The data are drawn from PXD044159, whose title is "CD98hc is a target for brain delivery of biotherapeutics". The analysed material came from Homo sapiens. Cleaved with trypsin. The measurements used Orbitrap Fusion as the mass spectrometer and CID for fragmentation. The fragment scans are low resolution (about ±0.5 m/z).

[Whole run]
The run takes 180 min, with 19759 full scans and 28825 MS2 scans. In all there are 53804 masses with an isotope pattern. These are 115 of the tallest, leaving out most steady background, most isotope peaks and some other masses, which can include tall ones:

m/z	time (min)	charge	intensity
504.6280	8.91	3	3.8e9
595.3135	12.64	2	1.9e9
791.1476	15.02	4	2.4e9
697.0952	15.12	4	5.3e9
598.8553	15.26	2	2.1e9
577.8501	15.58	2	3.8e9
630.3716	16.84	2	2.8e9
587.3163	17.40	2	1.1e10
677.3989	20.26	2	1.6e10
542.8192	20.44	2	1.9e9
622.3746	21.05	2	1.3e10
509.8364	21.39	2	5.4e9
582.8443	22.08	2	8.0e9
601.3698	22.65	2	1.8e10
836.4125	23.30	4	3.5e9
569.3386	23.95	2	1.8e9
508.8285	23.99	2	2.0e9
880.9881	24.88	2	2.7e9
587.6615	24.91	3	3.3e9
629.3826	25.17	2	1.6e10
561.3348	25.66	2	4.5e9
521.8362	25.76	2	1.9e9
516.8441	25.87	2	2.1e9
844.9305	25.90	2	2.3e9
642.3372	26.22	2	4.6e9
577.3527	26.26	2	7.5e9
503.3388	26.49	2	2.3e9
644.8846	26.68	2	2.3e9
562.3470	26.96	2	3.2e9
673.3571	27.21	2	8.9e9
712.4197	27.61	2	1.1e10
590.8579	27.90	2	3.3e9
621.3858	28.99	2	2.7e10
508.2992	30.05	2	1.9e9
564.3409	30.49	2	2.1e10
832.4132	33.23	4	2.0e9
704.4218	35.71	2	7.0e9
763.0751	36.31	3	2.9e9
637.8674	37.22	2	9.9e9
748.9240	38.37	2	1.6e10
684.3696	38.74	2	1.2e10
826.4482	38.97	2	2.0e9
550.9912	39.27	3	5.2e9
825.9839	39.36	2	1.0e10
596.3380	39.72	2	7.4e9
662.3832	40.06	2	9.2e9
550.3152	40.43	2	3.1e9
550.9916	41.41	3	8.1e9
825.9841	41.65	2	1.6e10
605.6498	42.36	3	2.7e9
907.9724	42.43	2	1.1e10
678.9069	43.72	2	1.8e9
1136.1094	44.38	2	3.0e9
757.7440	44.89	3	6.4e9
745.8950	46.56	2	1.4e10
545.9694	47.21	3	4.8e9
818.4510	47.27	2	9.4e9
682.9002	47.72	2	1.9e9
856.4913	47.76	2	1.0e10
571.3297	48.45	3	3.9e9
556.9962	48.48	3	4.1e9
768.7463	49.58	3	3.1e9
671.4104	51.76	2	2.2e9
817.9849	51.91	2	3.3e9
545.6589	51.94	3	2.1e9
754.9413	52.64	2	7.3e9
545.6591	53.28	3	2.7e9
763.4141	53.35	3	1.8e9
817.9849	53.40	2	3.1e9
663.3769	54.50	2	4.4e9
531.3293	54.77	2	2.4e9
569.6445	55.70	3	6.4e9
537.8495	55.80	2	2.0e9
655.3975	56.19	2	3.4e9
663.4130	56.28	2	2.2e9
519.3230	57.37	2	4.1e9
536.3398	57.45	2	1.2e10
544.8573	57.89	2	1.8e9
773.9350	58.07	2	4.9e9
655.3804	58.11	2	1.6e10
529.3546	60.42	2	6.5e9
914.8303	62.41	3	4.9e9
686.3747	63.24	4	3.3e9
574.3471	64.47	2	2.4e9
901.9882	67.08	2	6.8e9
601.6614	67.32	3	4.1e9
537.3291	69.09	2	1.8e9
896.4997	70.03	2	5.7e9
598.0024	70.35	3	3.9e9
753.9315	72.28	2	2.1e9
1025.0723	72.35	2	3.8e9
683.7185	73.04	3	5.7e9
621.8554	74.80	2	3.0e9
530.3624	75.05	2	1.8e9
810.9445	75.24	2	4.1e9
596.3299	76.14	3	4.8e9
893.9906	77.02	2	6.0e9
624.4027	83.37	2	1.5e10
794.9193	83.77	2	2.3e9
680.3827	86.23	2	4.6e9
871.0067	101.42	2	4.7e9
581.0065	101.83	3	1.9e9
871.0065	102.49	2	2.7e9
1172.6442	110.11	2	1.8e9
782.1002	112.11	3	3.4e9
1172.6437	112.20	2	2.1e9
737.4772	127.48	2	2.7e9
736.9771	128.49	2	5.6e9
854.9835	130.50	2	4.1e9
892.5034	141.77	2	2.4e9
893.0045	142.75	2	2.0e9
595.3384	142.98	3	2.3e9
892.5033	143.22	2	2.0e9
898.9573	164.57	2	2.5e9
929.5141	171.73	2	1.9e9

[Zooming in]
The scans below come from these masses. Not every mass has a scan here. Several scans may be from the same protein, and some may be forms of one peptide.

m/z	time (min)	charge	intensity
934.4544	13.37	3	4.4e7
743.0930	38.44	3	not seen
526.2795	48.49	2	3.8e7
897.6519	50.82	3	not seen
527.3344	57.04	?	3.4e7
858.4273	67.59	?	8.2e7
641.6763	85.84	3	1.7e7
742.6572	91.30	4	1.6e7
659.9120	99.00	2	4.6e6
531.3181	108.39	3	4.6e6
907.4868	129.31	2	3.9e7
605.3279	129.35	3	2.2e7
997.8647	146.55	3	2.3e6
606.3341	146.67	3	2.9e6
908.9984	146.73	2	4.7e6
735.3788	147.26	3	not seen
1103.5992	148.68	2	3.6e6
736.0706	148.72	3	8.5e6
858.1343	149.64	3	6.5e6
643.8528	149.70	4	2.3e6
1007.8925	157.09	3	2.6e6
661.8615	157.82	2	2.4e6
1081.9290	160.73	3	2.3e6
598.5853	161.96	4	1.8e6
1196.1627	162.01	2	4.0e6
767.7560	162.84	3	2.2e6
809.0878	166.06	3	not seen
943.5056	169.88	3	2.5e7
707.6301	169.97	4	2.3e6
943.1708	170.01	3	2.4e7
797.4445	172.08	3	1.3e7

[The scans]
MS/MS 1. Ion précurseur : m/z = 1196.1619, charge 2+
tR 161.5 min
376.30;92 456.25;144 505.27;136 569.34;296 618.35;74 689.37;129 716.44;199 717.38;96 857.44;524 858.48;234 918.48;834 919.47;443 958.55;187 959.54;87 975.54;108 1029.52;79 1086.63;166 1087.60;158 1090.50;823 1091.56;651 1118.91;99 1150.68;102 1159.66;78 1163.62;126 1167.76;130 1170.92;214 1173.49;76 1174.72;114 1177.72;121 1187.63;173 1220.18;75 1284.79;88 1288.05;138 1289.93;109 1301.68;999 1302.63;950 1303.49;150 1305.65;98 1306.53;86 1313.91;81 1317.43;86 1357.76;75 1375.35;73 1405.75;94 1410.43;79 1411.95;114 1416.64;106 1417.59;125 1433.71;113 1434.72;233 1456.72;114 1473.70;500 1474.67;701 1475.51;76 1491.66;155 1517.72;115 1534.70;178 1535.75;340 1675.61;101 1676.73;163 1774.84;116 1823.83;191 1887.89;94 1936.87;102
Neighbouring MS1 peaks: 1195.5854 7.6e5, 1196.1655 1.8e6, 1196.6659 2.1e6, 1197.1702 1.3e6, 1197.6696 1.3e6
Peaks accounted for: 376.30 y1, 456.25 b2, 505.27 y2, 569.34 b3, 618.35 y3, 689.37 y4, 716.44 b4, 717.38 b4 13C, 857.44 y6, 858.48 y6 13C, 918.48 b6, 919.47 b6 13C, 958.55 y7, 959.54 y7 13C, 975.54 b7, 1029.52 y8, 1086.63 y9, 1090.50 b8, 1091.56 b8 13C, 1159.66 b9-H2O, 1301.68 y11, 1302.63 y11 13C, 1305.65 b10, 1306.53 b10 13C, 1416.64 y12, 1433.71 b12, 1456.72 y13-NH3, 1473.70 y13, 1517.72 b13-NH3, 1534.70 b13
First choice: [TMT6plex]-LLLFSDGN[Deamidated]SQGATPAAIEK[TMT6plex]
Conf.: 99%
Other contenders: -

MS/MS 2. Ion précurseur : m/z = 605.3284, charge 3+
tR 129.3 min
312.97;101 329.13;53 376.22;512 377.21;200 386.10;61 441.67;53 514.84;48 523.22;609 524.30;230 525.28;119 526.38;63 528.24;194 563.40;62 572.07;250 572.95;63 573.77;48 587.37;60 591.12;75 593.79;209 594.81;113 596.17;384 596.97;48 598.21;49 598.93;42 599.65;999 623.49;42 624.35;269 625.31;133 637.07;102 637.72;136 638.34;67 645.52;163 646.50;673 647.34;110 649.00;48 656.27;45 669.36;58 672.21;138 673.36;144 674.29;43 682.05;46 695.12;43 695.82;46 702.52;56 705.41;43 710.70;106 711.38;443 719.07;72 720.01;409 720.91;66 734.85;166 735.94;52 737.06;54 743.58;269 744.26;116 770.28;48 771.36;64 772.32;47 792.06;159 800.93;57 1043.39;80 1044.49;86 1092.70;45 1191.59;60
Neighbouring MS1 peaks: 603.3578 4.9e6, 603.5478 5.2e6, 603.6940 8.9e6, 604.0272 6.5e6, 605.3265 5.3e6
Peaks accounted for: 312.97 y3^2, 329.13 b3, 376.22 y1, 514.84 y6^2, 523.22 y2, 524.30 y2 13C, 572.07 y7^2, 596.17 b10^2, 599.65 precursor-H2O^3, 624.35 y3, 625.31 y3 13C, 637.72 b11-H2O^2 or b11-NH3^2, 645.52 y8^2, 646.50 b11^2, 672.21 b6, 710.70 b12-H2O^2, 720.01 b12^2, 734.85 y10-NH3^2 or y10-H2O^2, 743.58 y10^2, 771.36 y4, 1043.39 b9
First choice: TLNPVFNEQFTFK[TMT6plex]
Conf.: 99%
Other contenders: -

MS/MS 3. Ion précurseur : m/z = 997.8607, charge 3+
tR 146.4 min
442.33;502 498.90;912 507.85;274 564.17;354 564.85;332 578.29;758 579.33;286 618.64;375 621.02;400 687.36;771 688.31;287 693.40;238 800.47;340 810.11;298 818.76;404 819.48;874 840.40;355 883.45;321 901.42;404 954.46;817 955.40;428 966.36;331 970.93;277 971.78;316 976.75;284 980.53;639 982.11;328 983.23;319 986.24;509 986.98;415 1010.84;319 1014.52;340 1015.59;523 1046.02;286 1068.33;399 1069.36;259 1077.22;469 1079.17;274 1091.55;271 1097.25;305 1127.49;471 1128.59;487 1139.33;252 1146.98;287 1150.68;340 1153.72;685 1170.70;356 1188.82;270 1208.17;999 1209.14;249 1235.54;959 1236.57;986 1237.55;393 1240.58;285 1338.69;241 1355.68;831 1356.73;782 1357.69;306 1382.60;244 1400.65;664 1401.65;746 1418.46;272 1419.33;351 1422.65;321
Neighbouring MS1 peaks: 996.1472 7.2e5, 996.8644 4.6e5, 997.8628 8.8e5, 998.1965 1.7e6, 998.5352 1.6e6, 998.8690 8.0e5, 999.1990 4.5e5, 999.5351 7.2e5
Peaks accounted for: 507.85 b8^2, 578.29 y3, 579.33 y3 13C, 687.36 b5, 688.31 b5 13C, 693.40 y4, 800.47 b6, 818.76 y14^2, 840.40 y5, 883.45 b7-H2O, 901.42 b7, 954.46 y6, 955.40 y6 13C, 1014.52 b8, 1046.02 y18^2, 1091.55 y7, 1127.49 b9, 1235.54 y9, 1240.58 b10, 1338.69 y24^2 or b11-NH3, 1355.68 b11, 1356.73 b11 13C
First choice: [TMT6plex]-SSPADITILLDGSASVGSHNFDTTK[TMT6plex]
Conf.: 99%
Other contenders: -

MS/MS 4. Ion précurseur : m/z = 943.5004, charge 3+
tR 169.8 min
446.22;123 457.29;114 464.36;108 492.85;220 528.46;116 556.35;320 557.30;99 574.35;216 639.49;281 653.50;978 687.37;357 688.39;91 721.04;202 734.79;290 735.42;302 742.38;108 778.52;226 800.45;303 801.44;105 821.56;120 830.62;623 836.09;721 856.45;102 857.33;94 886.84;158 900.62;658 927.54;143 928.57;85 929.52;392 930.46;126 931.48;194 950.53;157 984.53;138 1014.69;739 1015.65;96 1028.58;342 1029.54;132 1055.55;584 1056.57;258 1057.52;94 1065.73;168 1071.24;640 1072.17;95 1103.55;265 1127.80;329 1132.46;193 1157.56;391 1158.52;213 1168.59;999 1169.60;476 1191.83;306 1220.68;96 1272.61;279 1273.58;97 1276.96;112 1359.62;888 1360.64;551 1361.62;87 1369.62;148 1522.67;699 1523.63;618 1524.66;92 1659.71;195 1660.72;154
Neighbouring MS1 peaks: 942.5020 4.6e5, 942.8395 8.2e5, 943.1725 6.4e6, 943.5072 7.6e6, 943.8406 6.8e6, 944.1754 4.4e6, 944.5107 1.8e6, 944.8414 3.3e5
Peaks accounted for: 446.22 y4, 457.29 b2, 464.36 b6^2, 492.85 b7^2, 528.46 b8^2 or a3, 556.35 b3, 574.35 y5, 653.50 b10^2, 687.37 y6, 688.39 y6 13C, 734.79 b11^2, 742.38 b4, 778.52 b12^2, 800.45 y7, 801.44 y7 13C, 821.56 y14-H2O^2, 830.62 y14^2, 836.09 b13^2, 856.45 b5, 886.84 y15^2, 900.62 b14^2, 927.54 b6, 928.57 b6 13C, 929.52 y8, 930.46 y8 13C, 984.53 b7, 1014.69 b16^2, 1028.58 y9, 1029.54 y9 13C, 1055.55 b8, 1056.57 b8 13C, 1071.24 b17^2, 1127.80 b18^2, 1157.56 y10, 1158.52 y10 13C, 1168.59 b9, 1169.60 b9 13C, 1191.83 b19^2, 1272.61 y11, 1273.58 y11 13C, 1276.96 b21^2, 1359.62 y12, 1360.64 y12 13C, 1522.67 y13, 1523.63 y13 13C, 1659.71 y14, 1660.72 y14 13C
First choice: [TMT6plex]-NLVWNAGALHYSDEVEIIQGLTR as its M+1 isotope
Conf.: 90%
Other contenders: -

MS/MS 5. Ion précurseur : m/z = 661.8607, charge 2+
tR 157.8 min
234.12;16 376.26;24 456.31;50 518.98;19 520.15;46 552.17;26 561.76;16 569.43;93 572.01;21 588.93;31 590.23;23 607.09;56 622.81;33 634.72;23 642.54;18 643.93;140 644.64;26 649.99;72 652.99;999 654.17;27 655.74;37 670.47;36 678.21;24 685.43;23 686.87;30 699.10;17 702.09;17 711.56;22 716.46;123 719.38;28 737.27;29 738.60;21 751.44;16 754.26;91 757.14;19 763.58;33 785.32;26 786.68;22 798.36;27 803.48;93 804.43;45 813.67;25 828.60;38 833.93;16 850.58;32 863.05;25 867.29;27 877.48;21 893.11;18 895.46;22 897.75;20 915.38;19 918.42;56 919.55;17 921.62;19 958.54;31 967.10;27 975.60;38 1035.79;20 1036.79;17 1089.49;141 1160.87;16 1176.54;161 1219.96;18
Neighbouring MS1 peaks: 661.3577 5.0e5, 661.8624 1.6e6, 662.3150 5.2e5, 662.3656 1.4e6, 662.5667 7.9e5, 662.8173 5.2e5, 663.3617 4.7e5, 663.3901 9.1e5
Compared with scan 1, the neutral mass is about 1068.60 Da lighter. Shared peaks include scan 1's b2, b3, b4, b6 and b7.
Peaks accounted for: 456.31 b2, 520.15 y5, 569.43 b3, 590.23 y6-NH3, 607.09 y6, 652.99 precursor-H2O^2, 716.46 b4, 737.27 y7-NH3, 754.26 y7, 803.48 b5, 804.43 b5 13C, 867.29 y8, 918.42 b6, 919.55 b6 13C, 975.60 b7, 1089.49 b8, 1176.54 b9
First choice: [TMT6plex]-LLLFSDGNSQ
Conf.: 99%
Other contenders: -

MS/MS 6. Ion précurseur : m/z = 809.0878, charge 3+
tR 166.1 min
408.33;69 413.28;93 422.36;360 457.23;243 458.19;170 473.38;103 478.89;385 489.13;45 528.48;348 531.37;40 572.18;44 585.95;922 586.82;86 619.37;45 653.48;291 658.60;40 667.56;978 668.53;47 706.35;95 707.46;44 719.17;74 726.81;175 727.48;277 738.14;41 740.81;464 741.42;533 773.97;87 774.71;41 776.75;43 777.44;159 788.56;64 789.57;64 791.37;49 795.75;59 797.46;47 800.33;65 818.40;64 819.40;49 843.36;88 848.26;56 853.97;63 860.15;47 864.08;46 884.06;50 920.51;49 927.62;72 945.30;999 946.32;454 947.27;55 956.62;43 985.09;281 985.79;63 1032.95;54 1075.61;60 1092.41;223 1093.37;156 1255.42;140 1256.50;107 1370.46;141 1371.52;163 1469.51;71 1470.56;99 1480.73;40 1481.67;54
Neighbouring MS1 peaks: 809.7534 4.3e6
Peaks accounted for: 413.28 b5-H2O^2, 422.36 b5^2, 457.23 y4, 473.38 y8^2, 478.89 b6^2, 528.48 b7^2, 572.18 y5, 585.95 b8^2, 619.37 b3, 667.56 b9^2, 706.35 b4, 707.46 b4 13C, 719.17 y6, 726.81 y12-NH3^2 or y12-H2O^2, 740.81 b10^2, 843.36 b5, 848.26 y7, 853.97 b12^2, 927.62 b13^2, 945.30 y8, 946.32 y8 13C, 956.62 b6, 985.09 b14^2, 1032.95 y17-H2O^2, 1092.41 y9, 1093.37 y9 13C, 1255.42 y10, 1256.50 y10 13C, 1370.46 y11, 1469.51 y12, 1480.73 b10
First choice: [TMT6plex]-ILYSHLVDYFPEFDGPQR
Conf.: 99%
Other contenders: -

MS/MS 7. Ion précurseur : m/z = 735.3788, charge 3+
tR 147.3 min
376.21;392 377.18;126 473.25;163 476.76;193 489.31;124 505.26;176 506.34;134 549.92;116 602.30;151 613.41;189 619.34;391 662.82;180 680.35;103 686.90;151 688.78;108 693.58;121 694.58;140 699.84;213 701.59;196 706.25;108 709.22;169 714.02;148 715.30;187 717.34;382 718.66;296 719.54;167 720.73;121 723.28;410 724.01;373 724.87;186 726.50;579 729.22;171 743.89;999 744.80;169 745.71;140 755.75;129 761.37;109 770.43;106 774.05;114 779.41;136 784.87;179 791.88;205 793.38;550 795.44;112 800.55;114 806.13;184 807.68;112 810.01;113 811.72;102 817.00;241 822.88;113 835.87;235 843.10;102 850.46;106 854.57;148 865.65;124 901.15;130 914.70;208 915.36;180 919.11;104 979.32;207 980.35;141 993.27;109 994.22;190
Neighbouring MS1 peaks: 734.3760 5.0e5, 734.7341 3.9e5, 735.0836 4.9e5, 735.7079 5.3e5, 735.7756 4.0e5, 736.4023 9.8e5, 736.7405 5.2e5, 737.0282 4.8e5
Peaks accounted for: 376.21 y1, 377.18 y1 13C, 505.26 y2, 613.41 b8^2, 619.34 y3, 743.89 b10^2, 793.38 b11^2, 850.46 b12^2, 865.65 y5, 979.32 y6, 980.35 y6 13C
First choice: [TMT6plex]-NGFEQFC[Carbamidomethyl]INFVNEK[TMT6plex]
Conf.: 90%
Other contenders: -

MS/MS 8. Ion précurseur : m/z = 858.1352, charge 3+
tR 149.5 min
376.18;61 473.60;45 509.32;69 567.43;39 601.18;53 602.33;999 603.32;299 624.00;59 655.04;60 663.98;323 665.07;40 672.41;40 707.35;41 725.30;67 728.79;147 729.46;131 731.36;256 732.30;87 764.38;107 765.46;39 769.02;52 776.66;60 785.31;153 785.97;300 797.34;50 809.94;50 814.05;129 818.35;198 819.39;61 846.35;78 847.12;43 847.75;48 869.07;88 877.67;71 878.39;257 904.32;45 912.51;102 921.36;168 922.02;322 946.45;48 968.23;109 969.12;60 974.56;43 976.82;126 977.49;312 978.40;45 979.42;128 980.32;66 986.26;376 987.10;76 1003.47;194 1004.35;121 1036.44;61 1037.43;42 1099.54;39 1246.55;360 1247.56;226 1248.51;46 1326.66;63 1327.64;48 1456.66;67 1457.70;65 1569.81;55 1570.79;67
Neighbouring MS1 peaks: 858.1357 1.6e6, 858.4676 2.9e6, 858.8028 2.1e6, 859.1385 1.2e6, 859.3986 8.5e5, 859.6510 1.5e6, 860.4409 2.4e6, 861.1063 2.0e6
Peaks accounted for: 376.18 y1, 509.32 a2, 602.33 y3, 603.32 y3 13C, 624.00 b9^2, 663.98 y10^2, 672.41 b10^2, 728.79 b11^2, 731.36 y4, 732.30 y4 13C, 764.38 b4, 765.46 b4 13C, 769.02 y12^2, 785.31 b12^2, 797.34 y13^2, 814.05 b13^2, 818.35 y5, 819.39 y5 13C, 869.07 b14-H2O^2, 878.39 b5, 912.51 b15-H2O^2, 921.36 b15^2, 946.45 y6, 977.49 b16-H2O^2, 979.42 b6, 980.32 b6 13C, 986.26 b16^2, 1003.47 y7, 1004.35 y7 13C, 1036.44 b7, 1037.43 b7 13C, 1246.55 b9, 1247.56 b9 13C, 1326.66 y10, 1327.64 y10 13C, 1456.66 b11, 1457.70 b11 13C, 1569.81 b12
First choice: [TMT6plex]-FC[Carbamidomethyl]QVNTGPLPLLGQSEPEK[TMT6plex]
Conf.: 99%
Other contenders: -

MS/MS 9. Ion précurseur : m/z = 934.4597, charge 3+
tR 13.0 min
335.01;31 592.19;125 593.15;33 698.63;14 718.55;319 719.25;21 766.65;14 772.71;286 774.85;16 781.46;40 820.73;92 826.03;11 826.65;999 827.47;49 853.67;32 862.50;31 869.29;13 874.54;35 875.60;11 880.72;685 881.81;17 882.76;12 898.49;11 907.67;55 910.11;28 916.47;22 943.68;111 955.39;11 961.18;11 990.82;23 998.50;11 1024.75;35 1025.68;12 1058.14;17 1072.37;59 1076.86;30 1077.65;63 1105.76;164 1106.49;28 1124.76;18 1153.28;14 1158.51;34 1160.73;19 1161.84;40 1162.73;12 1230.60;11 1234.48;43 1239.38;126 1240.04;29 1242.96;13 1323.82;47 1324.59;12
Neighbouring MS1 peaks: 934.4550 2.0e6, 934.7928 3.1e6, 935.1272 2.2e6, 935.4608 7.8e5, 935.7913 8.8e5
Peaks accounted for: no ion series assigned
First choice: unknown

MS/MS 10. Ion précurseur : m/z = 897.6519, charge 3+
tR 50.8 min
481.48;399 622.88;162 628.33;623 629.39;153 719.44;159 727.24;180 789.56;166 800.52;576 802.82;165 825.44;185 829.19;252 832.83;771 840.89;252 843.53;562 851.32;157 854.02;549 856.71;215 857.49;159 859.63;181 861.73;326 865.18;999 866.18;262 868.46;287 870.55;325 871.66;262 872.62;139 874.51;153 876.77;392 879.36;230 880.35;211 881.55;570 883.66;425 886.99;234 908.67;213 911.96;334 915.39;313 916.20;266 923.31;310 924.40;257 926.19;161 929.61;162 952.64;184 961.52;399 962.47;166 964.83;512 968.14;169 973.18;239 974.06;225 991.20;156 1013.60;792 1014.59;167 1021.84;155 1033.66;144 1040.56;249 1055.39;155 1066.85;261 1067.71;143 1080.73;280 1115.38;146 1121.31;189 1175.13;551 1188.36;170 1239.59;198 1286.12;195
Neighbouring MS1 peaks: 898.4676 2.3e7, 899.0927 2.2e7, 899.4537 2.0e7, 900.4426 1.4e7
Peaks accounted for: no ion series assigned
First choice: unassigned

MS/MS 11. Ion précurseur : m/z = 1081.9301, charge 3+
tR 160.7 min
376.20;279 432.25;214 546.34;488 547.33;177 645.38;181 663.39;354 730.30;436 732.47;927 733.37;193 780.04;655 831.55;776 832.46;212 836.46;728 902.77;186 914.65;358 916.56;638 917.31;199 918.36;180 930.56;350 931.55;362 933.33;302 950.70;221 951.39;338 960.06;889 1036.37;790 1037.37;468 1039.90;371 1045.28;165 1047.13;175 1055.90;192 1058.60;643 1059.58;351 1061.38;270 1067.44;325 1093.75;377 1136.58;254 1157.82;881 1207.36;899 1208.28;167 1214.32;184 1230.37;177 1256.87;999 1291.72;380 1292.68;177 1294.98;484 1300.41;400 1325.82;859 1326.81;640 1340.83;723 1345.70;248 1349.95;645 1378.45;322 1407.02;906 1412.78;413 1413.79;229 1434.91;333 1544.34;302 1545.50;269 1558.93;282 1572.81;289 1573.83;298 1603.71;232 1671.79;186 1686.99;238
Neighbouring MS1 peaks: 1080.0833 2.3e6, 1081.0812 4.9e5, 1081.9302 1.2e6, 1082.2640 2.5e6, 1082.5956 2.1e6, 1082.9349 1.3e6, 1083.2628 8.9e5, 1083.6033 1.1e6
Peaks accounted for: 376.20 y1, 432.25 b2, 546.34 y3, 547.33 y3 13C, 645.38 y4, 663.39 y11^2, 730.30 b11^2, 732.47 y5, 733.37 y5 13C, 780.04 b12^2, 831.55 y6, 832.46 y6 13C, 836.46 b13^2, 916.56 b14^2, 930.56 y7, 950.70 y16^2, 960.06 b15^2, 1055.90 y18^2, 1058.60 y8, 1059.58 y8 13C, 1093.75 b18^2, 1157.82 b19^2, 1207.36 b20^2, 1214.32 y21^2, 1256.87 b21^2, 1300.41 b22^2, 1325.82 y11, 1326.81 y11 13C, 1340.83 b23-H2O^2, 1349.95 b23^2, 1378.45 b24^2, 1407.02 y24^2, 1412.78 y12, 1413.79 y12 13C, 1434.91 b25^2, 1572.81 y13, 1573.83 y13 13C, 1671.79 b13
First choice: [TMT6plex]-SDTQRDTTPLN[Deamidated]VLC[Carbamidomethyl]SPGIQVVSVGIK[TMT6plex]
Conf.: 55%
Other contenders: [TMT6plex]-SDTQ[Deamidated]RDTTPLNVLC[Carbamidomethyl]SPGIQVVSVGIK[TMT6plex], 25%; [TMT6plex]-SDTQR[Deamidated]DTTPLNVLC[Carbamidomethyl]SPGIQVVSVGIK[TMT6plex], 15%

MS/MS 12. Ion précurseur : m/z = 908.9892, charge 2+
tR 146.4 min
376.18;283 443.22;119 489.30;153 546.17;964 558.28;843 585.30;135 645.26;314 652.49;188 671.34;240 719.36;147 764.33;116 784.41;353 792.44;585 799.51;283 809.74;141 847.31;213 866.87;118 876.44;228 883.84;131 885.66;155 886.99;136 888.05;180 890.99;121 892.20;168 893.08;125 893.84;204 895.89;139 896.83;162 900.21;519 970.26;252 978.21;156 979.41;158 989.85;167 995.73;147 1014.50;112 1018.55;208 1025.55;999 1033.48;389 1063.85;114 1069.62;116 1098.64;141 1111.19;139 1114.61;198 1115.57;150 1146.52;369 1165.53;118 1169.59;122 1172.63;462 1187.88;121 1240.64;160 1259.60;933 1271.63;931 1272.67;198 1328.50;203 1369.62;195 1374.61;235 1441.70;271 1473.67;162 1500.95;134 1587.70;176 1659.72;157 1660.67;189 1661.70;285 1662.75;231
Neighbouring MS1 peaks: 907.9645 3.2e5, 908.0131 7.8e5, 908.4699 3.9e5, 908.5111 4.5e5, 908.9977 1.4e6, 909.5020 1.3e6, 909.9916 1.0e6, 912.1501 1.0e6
Peaks accounted for: 443.22 b2, 558.28 b3, 671.34 b4, 719.36 y6, 784.41 b5, 847.31 y7, 900.21 precursor-H2O^2, 1033.48 y8, 1098.64 b7, 1146.52 y9, 1169.59 b8, 1240.64 b9, 1259.60 y10, 1369.62 b10, 1374.61 y11, 1473.67 y12
First choice: [TMT6plex]-NVDILWQAAEIC[Carbamidomethyl]R
Conf.: 90%
Other contenders: -

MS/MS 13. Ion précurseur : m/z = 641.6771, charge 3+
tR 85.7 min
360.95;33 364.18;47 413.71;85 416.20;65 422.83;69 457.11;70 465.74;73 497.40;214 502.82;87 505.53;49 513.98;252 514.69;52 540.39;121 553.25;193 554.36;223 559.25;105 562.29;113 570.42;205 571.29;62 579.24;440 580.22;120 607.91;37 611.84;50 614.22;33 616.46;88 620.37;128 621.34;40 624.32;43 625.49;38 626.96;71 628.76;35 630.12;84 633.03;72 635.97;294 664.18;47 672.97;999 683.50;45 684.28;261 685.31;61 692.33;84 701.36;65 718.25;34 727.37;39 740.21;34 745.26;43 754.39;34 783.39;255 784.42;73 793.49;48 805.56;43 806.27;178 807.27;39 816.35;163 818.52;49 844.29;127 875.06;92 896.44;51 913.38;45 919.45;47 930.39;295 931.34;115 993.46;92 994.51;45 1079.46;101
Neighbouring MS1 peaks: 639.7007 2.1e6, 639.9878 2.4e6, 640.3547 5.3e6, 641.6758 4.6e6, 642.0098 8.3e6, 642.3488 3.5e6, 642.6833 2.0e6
Peaks accounted for: 416.20 y3, 465.74 b7^2, 497.40 y8^2, 553.25 y4, 554.36 y9^2, 620.37 b10^2, 635.97 precursor-H2O^3, 684.28 y5, 685.31 y5 13C, 701.36 b5, 754.39 b12^2, 783.39 y6, 784.42 y6 13C, 816.35 b6, 818.52 b13^2, 875.06 b14^2, 896.44 y7, 913.38 b7-NH3, 930.39 b7, 931.34 b7 13C, 993.46 y8, 994.51 y8 13C
First choice: [TMT6plex]-SPGVMDNPLVMHQLR
Conf.: 75%
Other contenders: [TMT6plex]-APGVM[Oxidation]DNPLVMHQLR, 10%

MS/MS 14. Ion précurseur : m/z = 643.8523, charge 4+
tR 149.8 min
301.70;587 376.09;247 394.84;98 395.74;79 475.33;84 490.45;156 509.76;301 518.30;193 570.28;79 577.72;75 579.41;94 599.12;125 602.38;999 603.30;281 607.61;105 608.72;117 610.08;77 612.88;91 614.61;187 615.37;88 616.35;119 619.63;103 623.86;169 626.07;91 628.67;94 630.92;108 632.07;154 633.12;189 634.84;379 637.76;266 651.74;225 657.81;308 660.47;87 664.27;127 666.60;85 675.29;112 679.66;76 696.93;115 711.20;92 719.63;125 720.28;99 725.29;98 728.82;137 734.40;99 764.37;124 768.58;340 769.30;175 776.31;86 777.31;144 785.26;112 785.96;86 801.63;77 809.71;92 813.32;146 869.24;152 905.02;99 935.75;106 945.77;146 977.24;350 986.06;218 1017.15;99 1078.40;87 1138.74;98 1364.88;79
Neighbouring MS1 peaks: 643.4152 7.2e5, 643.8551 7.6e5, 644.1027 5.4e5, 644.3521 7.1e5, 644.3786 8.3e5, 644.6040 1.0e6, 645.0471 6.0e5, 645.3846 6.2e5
The same neutral mass as scan 8, in a different charge state and at about the same time. Recurring here: scan 8's b4, b9^2, b11^2, b16^2, y1, y3, y10^2 and y12^2.
Peaks accounted for: 301.70 y3^2, 376.09 y1, 602.38 y3, 603.30 y3 13C, 623.86 b9^2, 664.27 y10^2, 728.82 b11^2, 764.37 b4, 768.58 y12^2, 905.02 y15^2, 977.24 b16-H2O^2, 986.06 b16^2
First choice: [TMT6plex]-FC[Carbamidomethyl]QVNTGPLPLLGQSEPEK[TMT6plex]
Conf.: 90%
Other contenders: -

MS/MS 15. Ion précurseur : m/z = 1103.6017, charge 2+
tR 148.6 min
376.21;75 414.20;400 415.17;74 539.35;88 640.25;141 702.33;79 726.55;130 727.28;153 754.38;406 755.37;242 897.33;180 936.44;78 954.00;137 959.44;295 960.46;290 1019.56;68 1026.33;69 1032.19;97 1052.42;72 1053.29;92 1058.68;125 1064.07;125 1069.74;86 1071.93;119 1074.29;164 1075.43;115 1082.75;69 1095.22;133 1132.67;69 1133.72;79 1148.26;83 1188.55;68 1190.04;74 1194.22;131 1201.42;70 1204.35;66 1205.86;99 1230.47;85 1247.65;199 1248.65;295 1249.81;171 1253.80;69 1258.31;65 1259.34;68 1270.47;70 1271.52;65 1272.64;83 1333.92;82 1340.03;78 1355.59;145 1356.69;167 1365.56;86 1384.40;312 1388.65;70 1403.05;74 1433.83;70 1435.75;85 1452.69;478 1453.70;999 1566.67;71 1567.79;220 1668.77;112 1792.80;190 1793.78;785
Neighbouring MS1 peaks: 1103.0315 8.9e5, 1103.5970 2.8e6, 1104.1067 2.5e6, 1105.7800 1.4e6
Peaks accounted for: 376.21 y1, 414.20 b2, 415.17 b2 13C, 539.35 y2, 640.25 b4, 702.33 y3, 727.28 y10^2, 754.38 b5, 897.33 y13^2, 959.44 y5, 1019.56 b8, 1132.67 b9, 1247.65 b10, 1355.59 y9, 1433.83 b11, 1435.75 y10-NH3, 1452.69 y10, 1566.67 y11, 1792.80 y13
First choice: [TMT6plex]-ALPENPPAIDWAYYK[TMT6plex]
Conf.: 99%
Other contenders: -

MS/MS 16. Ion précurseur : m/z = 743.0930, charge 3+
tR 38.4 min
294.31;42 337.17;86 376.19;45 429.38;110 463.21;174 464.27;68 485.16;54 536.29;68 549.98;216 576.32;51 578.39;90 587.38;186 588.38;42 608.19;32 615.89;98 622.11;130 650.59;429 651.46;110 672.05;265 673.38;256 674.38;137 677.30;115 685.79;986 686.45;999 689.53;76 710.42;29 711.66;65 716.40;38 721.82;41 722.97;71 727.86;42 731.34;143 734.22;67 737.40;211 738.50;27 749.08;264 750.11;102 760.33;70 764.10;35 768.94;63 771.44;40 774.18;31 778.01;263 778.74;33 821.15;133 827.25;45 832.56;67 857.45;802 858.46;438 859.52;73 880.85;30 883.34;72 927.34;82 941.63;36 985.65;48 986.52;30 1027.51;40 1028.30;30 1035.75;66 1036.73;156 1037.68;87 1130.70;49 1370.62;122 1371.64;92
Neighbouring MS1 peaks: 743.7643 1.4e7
Peaks accounted for: 294.31 b1^2, 337.17 y4^2, 376.19 y1, 429.38 y6^2, 463.21 y2, 464.27 y2 13C, 549.98 b6^2, 576.32 y3, 578.39 b7^2, 587.38 b1, 588.38 b1 13C, 622.11 b8^2, 650.59 b9^2, 673.38 y4, 674.38 y4 13C, 677.30 b10-NH3^2 or b10-H2O^2, 685.79 b10^2, 737.40 precursor-H2O^3, 760.33 y5, 768.94 b12-H2O^2, 778.01 b12^2, 821.15 y15^2, 857.45 y6, 858.46 y6 13C, 985.65 y8, 986.52 y8 13C, 1370.62 b10, 1371.64 b10 13C
First choice: [TMT6plex]-K[TMT6plex]PGNNEGSGAPSPLSK[TMT6plex]
Conf.: 99%
Other contenders: -

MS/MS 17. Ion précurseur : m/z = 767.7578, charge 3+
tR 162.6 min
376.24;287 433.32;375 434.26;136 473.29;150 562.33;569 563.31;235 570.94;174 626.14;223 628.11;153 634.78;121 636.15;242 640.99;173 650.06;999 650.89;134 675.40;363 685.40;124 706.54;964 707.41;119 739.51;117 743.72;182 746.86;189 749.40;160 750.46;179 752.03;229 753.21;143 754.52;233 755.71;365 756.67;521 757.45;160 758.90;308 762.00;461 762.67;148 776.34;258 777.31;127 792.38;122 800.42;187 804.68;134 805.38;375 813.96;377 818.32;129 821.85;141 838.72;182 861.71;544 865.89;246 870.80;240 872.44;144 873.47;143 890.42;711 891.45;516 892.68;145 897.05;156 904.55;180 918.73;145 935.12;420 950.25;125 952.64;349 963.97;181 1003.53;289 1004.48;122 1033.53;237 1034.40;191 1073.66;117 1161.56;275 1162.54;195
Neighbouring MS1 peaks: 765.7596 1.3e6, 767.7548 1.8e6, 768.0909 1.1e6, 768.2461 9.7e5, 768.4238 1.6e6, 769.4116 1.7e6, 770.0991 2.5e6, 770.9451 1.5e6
Peaks accounted for: 376.24 y1, 433.32 y2, 434.26 y2 13C, 562.33 y3, 563.31 y3 13C, 570.94 y8^2, 634.78 y9^2, 640.99 b9-H2O^2, 650.06 b9^2, 675.40 y4, 706.54 b10^2, 754.52 b11-H2O^2, 755.71 y11^2, 762.00 precursor-H2O^3, 776.34 y5, 777.31 y5 13C, 813.96 b12^2, 870.80 y13^2 or b13^2, 872.44 y6-H2O, 890.42 y6, 891.45 y6 13C, 904.55 b6, 935.12 b14^2, 963.97 b15^2, 1003.53 y7, 1004.48 y7 13C, 1033.53 b7, 1034.40 b7 13C, 1161.56 b8, 1162.54 b8 13C
First choice: [TMT6plex]-SLMETLEQHLNTLEGK[TMT6plex]
Conf.: 99%
Other contenders: -

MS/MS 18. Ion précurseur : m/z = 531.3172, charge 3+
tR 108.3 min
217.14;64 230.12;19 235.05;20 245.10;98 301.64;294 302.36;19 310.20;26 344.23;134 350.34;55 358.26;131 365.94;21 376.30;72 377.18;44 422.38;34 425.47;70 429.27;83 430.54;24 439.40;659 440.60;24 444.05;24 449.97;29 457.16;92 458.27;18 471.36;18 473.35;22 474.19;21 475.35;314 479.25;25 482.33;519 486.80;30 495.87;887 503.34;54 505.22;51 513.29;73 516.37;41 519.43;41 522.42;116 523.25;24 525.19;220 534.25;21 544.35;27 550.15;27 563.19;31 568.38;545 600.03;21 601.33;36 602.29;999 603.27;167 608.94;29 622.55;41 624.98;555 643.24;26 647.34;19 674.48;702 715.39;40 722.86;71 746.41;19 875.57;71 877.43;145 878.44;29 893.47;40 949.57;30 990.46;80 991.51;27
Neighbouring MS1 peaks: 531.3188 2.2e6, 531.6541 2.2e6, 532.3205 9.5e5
Peaks accounted for: 217.14 a2, 245.10 b2, 301.64 y3^2, 344.23 b3, 358.26 y1-H2O or y4^2, 376.30 y1, 429.27 a4, 439.40 b8^2, 457.16 b4, 458.27 b4 13C, 475.35 y6^2, 482.33 y11^3, 495.87 b9^2, 505.22 y2, 568.38 y8^2, 602.29 y3, 603.27 y3 13C, 608.94 b11^2, 624.98 y9^2, 643.24 b6, 674.48 y10^2, 715.39 y4, 722.86 y11^2, 877.43 b8, 878.44 b8 13C, 949.57 y6, 990.46 b9, 991.51 b9 13C
First choice: FPVISVPHLPEK[TMT6plex]
Conf.: 99%
Other contenders: -

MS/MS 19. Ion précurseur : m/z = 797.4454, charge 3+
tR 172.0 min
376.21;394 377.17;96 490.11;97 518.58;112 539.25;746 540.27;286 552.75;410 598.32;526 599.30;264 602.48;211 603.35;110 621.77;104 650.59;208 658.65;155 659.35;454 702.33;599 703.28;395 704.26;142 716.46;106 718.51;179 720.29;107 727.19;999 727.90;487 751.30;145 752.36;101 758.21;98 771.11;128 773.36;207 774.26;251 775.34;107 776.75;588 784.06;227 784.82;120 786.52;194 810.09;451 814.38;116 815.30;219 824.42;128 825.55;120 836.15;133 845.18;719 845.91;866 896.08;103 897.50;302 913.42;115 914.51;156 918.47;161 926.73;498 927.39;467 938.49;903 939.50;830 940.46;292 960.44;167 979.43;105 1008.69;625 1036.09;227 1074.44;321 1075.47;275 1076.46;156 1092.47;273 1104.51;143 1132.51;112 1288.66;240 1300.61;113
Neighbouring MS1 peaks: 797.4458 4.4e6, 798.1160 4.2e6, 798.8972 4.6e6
Relative to scan 15, the neutral mass is about 184.13 Da heavier. The peaks in common include that scan's y1, y2, y3 and y10^2. Shifted by that mass: scan 15's b2 to 598.32 (b4 here), b4 to 824.42 (b6 here), b5 to 938.49 (b7 here).
Peaks accounted for: 376.21 y1, 377.17 y1 13C, 518.58 b8^2, 539.25 y2, 540.27 y2 13C, 598.32 b4, 599.30 b4 13C, 602.48 b10^2, 659.35 b11^2, 702.33 y3, 716.46 b12^2, 727.19 y10^2, 773.36 y4, 784.06 y11^2, 824.42 b6, 845.18 b14^2, 926.73 b15^2, 938.49 b7, 1074.44 y6, 1075.47 y6 13C, 1132.51 b9
First choice: [TMT6plex]-LAALPENPPAIDWAYYK[TMT6plex]
Conf.: 99%
Other contenders: -

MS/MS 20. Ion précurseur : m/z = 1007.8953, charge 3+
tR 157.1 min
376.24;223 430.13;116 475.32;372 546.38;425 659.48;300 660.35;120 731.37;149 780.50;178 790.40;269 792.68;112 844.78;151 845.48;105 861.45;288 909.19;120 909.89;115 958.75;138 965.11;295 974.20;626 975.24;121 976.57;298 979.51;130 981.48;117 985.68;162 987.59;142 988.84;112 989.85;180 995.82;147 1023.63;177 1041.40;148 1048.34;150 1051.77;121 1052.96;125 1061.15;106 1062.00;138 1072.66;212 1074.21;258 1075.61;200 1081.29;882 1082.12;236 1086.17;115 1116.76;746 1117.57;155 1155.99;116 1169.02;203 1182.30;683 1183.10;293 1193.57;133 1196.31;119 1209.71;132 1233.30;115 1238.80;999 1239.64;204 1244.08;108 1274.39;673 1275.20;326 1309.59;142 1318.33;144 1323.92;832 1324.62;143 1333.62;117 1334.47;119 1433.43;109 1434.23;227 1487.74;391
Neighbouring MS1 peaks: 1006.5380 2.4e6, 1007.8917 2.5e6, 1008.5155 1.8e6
Peaks accounted for: 376.24 y1, 475.32 y2, 546.38 y3, 659.48 y4, 660.35 y4 13C, 780.50 b11^2, 790.40 y5, 861.45 y6, 965.11 b14-H2O^2, 974.20 b14^2, 976.57 y7, 981.48 b6, 1023.63 b15^2, 1075.61 y8, 1081.29 b16^2, 1116.76 b17^2, 1182.30 b18^2, 1238.80 b19^2, 1274.39 b20^2, 1323.92 b21^2, 1333.62 y10, 1334.47 y10 13C
First choice: [TMT6plex]-RPIAQWHTLQVEEEVDAMLAVK[TMT6plex]
Conf.: 99%
Other contenders: -

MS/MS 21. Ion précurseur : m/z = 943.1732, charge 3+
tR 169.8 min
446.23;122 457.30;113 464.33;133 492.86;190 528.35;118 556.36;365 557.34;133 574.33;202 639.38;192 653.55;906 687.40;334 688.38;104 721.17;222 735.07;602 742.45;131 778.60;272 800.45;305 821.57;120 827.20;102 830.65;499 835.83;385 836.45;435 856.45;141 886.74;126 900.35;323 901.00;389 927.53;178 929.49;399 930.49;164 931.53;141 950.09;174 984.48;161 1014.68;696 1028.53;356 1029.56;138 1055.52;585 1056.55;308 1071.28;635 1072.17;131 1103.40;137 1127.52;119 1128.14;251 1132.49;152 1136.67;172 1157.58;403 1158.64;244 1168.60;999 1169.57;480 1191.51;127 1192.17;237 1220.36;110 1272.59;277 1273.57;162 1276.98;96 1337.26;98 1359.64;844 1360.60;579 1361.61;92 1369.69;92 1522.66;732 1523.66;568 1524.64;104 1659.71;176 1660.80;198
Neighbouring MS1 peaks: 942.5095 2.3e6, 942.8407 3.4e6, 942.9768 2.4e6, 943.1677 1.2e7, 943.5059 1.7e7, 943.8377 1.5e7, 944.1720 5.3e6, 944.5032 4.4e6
Peaks accounted for: 446.23 y4, 457.30 b2, 464.33 b6^2, 492.86 b7^2, 528.35 a3, 556.36 b3, 557.34 b3 13C, 574.33 y5, 653.55 b10^2, 687.40 y6, 688.38 y6 13C, 735.07 b11^2, 742.45 b4, 778.60 b12^2, 800.45 y7, 821.57 y14-H2O^2, 830.65 y14^2, 835.83 b13^2, 856.45 b5, 886.74 y15^2, 900.35 b14^2, 927.53 b6, 929.49 y8, 930.49 y8 13C, 950.09 b15^2, 984.48 b7, 1014.68 b16^2, 1028.53 y9, 1029.56 y9 13C, 1055.52 b8, 1056.55 b8 13C, 1071.28 b17^2, 1127.52 b18^2 or y20-H2O^2, 1136.67 y20^2, 1157.58 y10, 1158.64 y10 13C, 1168.60 b9, 1169.57 b9 13C, 1191.51 b19^2, 1220.36 b20^2, 1272.59 y11, 1273.57 y11 13C, 1276.98 b21^2, 1359.64 y12, 1360.60 y12 13C, 1522.66 y13, 1523.66 y13 13C, 1659.71 y14, 1660.80 y14 13C
First choice: [TMT6plex]-NLVWNAGALHYSDEVEIIQGLTR
Conf.: 99%
Other contenders: -

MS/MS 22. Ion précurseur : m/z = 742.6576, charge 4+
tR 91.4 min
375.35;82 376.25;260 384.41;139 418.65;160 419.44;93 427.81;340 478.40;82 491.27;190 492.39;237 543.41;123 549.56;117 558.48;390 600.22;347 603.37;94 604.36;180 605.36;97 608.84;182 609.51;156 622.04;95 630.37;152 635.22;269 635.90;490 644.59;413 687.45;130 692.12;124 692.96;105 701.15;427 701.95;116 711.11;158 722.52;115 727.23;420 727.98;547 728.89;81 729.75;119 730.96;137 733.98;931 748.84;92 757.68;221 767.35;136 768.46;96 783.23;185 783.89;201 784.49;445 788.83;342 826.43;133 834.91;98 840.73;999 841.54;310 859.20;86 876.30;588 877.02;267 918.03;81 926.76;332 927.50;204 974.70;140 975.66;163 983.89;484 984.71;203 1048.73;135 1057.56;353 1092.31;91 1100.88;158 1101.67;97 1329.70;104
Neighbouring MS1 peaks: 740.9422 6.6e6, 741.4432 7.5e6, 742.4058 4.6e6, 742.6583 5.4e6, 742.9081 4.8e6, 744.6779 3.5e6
Peaks accounted for: 376.25 y1, 384.41 b5^2, 427.81 b6^2, 491.27 y2, 543.41 b3, 558.48 b8^2, 604.36 y3, 608.84 b9^2, 630.37 b4, 644.59 b10^2, 701.15 b11^2, 727.23 y11^2, 757.68 b12^2, 767.35 b5, 783.89 y12^2, 788.83 b20^3, 826.43 b21^3 or a6, 840.73 y13^2, 876.30 y14^2, 926.76 y15^2, 974.70 y7 or y16-H2O^2, 983.89 y16^2, 1057.56 y17^2, 1100.88 y18^2
First choice: [TMT6plex]-EALSHSFNTAIIPRPEGNAQLDK[TMT6plex] as its M+1 isotope
Conf.: 35%
Other contenders: [TMT6plex]-EALSHSFNTAIIPRPEGN[Deamidated]AQLDK[TMT6plex], 25%; [TMT6plex]-EALSHSFNTAIIPRPEGNAQ[Deamidated]LDK[TMT6plex], 20%

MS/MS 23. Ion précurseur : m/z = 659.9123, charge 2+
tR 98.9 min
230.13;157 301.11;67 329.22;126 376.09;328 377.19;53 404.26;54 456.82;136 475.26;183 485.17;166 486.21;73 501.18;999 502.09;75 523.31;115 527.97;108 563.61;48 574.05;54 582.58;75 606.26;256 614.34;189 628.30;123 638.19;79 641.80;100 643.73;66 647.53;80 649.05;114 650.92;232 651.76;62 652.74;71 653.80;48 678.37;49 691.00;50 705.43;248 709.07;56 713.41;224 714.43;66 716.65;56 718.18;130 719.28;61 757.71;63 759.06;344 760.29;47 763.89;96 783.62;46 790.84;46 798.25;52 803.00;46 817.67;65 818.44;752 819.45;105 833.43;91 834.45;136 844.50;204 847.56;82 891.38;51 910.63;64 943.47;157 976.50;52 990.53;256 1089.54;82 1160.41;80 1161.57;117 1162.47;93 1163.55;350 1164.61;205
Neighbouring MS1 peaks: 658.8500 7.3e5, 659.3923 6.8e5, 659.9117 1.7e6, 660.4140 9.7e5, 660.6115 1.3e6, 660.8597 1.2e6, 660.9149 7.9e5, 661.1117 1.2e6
Peaks accounted for: 301.11 a1, 329.22 b1, 376.09 y1, 377.19 y1 13C, 475.26 y2, 501.18 b3, 502.09 b3 13C, 606.26 y3, 614.34 b4, 650.92 precursor-H2O^2, 705.43 y4, 713.41 b5, 714.43 b5 13C, 818.44 y5, 819.45 y5 13C, 844.50 b6, 943.47 b7, 990.53 y7
First choice: [TMT6plex]-VGDIVMVK[TMT6plex]
Conf.: 99%
Other contenders: -

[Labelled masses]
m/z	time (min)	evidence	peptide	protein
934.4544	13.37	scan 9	no label	-
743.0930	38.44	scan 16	[TMT6plex]-K[TMT6plex]PGNNEGSGAPSPLSK[TMT6plex]	SNAP91
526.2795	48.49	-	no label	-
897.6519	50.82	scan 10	no label	-
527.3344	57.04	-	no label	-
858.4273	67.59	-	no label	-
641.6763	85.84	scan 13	[TMT6plex]-SPGVMDNPLVMHQLR (uncertain)	MYH7, if the peptide is right
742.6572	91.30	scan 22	[TMT6plex]-EALSHSFNTAIIPRPEGNAQLDK[TMT6plex] as its M+1 isotope (only a guess)	ARHGAP10, if the peptide is right
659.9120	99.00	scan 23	[TMT6plex]-VGDIVMVK[TMT6plex]	ATP11A
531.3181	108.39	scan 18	FPVISVPHLPEK[TMT6plex]	SNX18
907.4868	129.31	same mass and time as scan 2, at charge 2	TLNPVFNEQFTFK[TMT6plex]	SYT1
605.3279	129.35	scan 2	TLNPVFNEQFTFK[TMT6plex]	SYT1
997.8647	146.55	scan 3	[TMT6plex]-SSPADITILLDGSASVGSHNFDTTK[TMT6plex]	COL6A1
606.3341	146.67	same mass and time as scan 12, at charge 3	[TMT6plex]-NVDILWQAAEIC[Carbamidomethyl]R	INPP4A
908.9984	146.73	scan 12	[TMT6plex]-NVDILWQAAEIC[Carbamidomethyl]R	INPP4A
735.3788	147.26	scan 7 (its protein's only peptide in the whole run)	[TMT6plex]-NGFEQFC[Carbamidomethyl]INFVNEK[TMT6plex]	MYO1E (or a close relative) (rests on one peptide)
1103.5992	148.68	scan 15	[TMT6plex]-ALPENPPAIDWAYYK[TMT6plex]	ATP5PD
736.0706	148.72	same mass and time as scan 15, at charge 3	[TMT6plex]-ALPENPPAIDWAYYK[TMT6plex]	ATP5PD
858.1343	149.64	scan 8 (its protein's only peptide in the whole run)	[TMT6plex]-FC[Carbamidomethyl]QVNTGPLPLLGQSEPEK[TMT6plex]	DGLUCY (rests on one peptide)
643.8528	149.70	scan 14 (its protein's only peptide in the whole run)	[TMT6plex]-FC[Carbamidomethyl]QVNTGPLPLLGQSEPEK[TMT6plex]	DGLUCY (rests on one peptide)
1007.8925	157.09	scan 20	[TMT6plex]-RPIAQWHTLQVEEEVDAMLAVK[TMT6plex]	SYT1
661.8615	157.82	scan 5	[TMT6plex]-LLLFSDGNSQ	COL6A1
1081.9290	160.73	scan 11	[TMT6plex]-SDTQRDTTPLN[Deamidated]VLC[Carbamidomethyl]SPGIQVVSVGIK[TMT6plex] (site uncertain)	COL6A1
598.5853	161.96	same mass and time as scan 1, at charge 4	[TMT6plex]-LLLFSDGN[Deamidated]SQGATPAAIEK[TMT6plex]	COL6A1
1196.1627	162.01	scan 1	[TMT6plex]-LLLFSDGN[Deamidated]SQGATPAAIEK[TMT6plex]	COL6A1
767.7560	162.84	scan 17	[TMT6plex]-SLMETLEQHLNTLEGK[TMT6plex]	SNAP91
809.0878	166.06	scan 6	[TMT6plex]-ILYSHLVDYFPEFDGPQR	GNA11
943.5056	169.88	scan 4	[TMT6plex]-NLVWNAGALHYSDEVEIIQGLTR as its M+1 isotope	COL6A1
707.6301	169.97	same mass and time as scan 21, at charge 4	[TMT6plex]-NLVWNAGALHYSDEVEIIQGLTR	COL6A1
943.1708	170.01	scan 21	[TMT6plex]-NLVWNAGALHYSDEVEIIQGLTR	COL6A1
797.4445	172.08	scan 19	[TMT6plex]-LAALPENPPAIDWAYYK[TMT6plex]	ATP5PD

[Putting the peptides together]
- Scans 1, 3, 4, 5, 11 and 21: 5 peptides of Collagen alpha-1(VI) chain (COL6A1, P12109). These scans cover residues 83-105, 732-757, 825-849 and 939-957 of its 1028 residues.
- Scans 2 and 20: 2 peptides of Synaptotagmin-1 (SYT1, P21579). These scans cover residues 202-214 and 400-421 of its 422 residues.
- Scans 15 and 19: 2 peptides of ATP synthase peripheral stalk subunit d, mitochondrial (ATP5PD, O75947). These scans cover residues 42-58 of its 161 residues.
- Scans 16 and 17: 2 peptides of Clathrin coat assembly protein AP180 (SNAP91, O60641). These scans cover residues 273-304 of its 907 residues.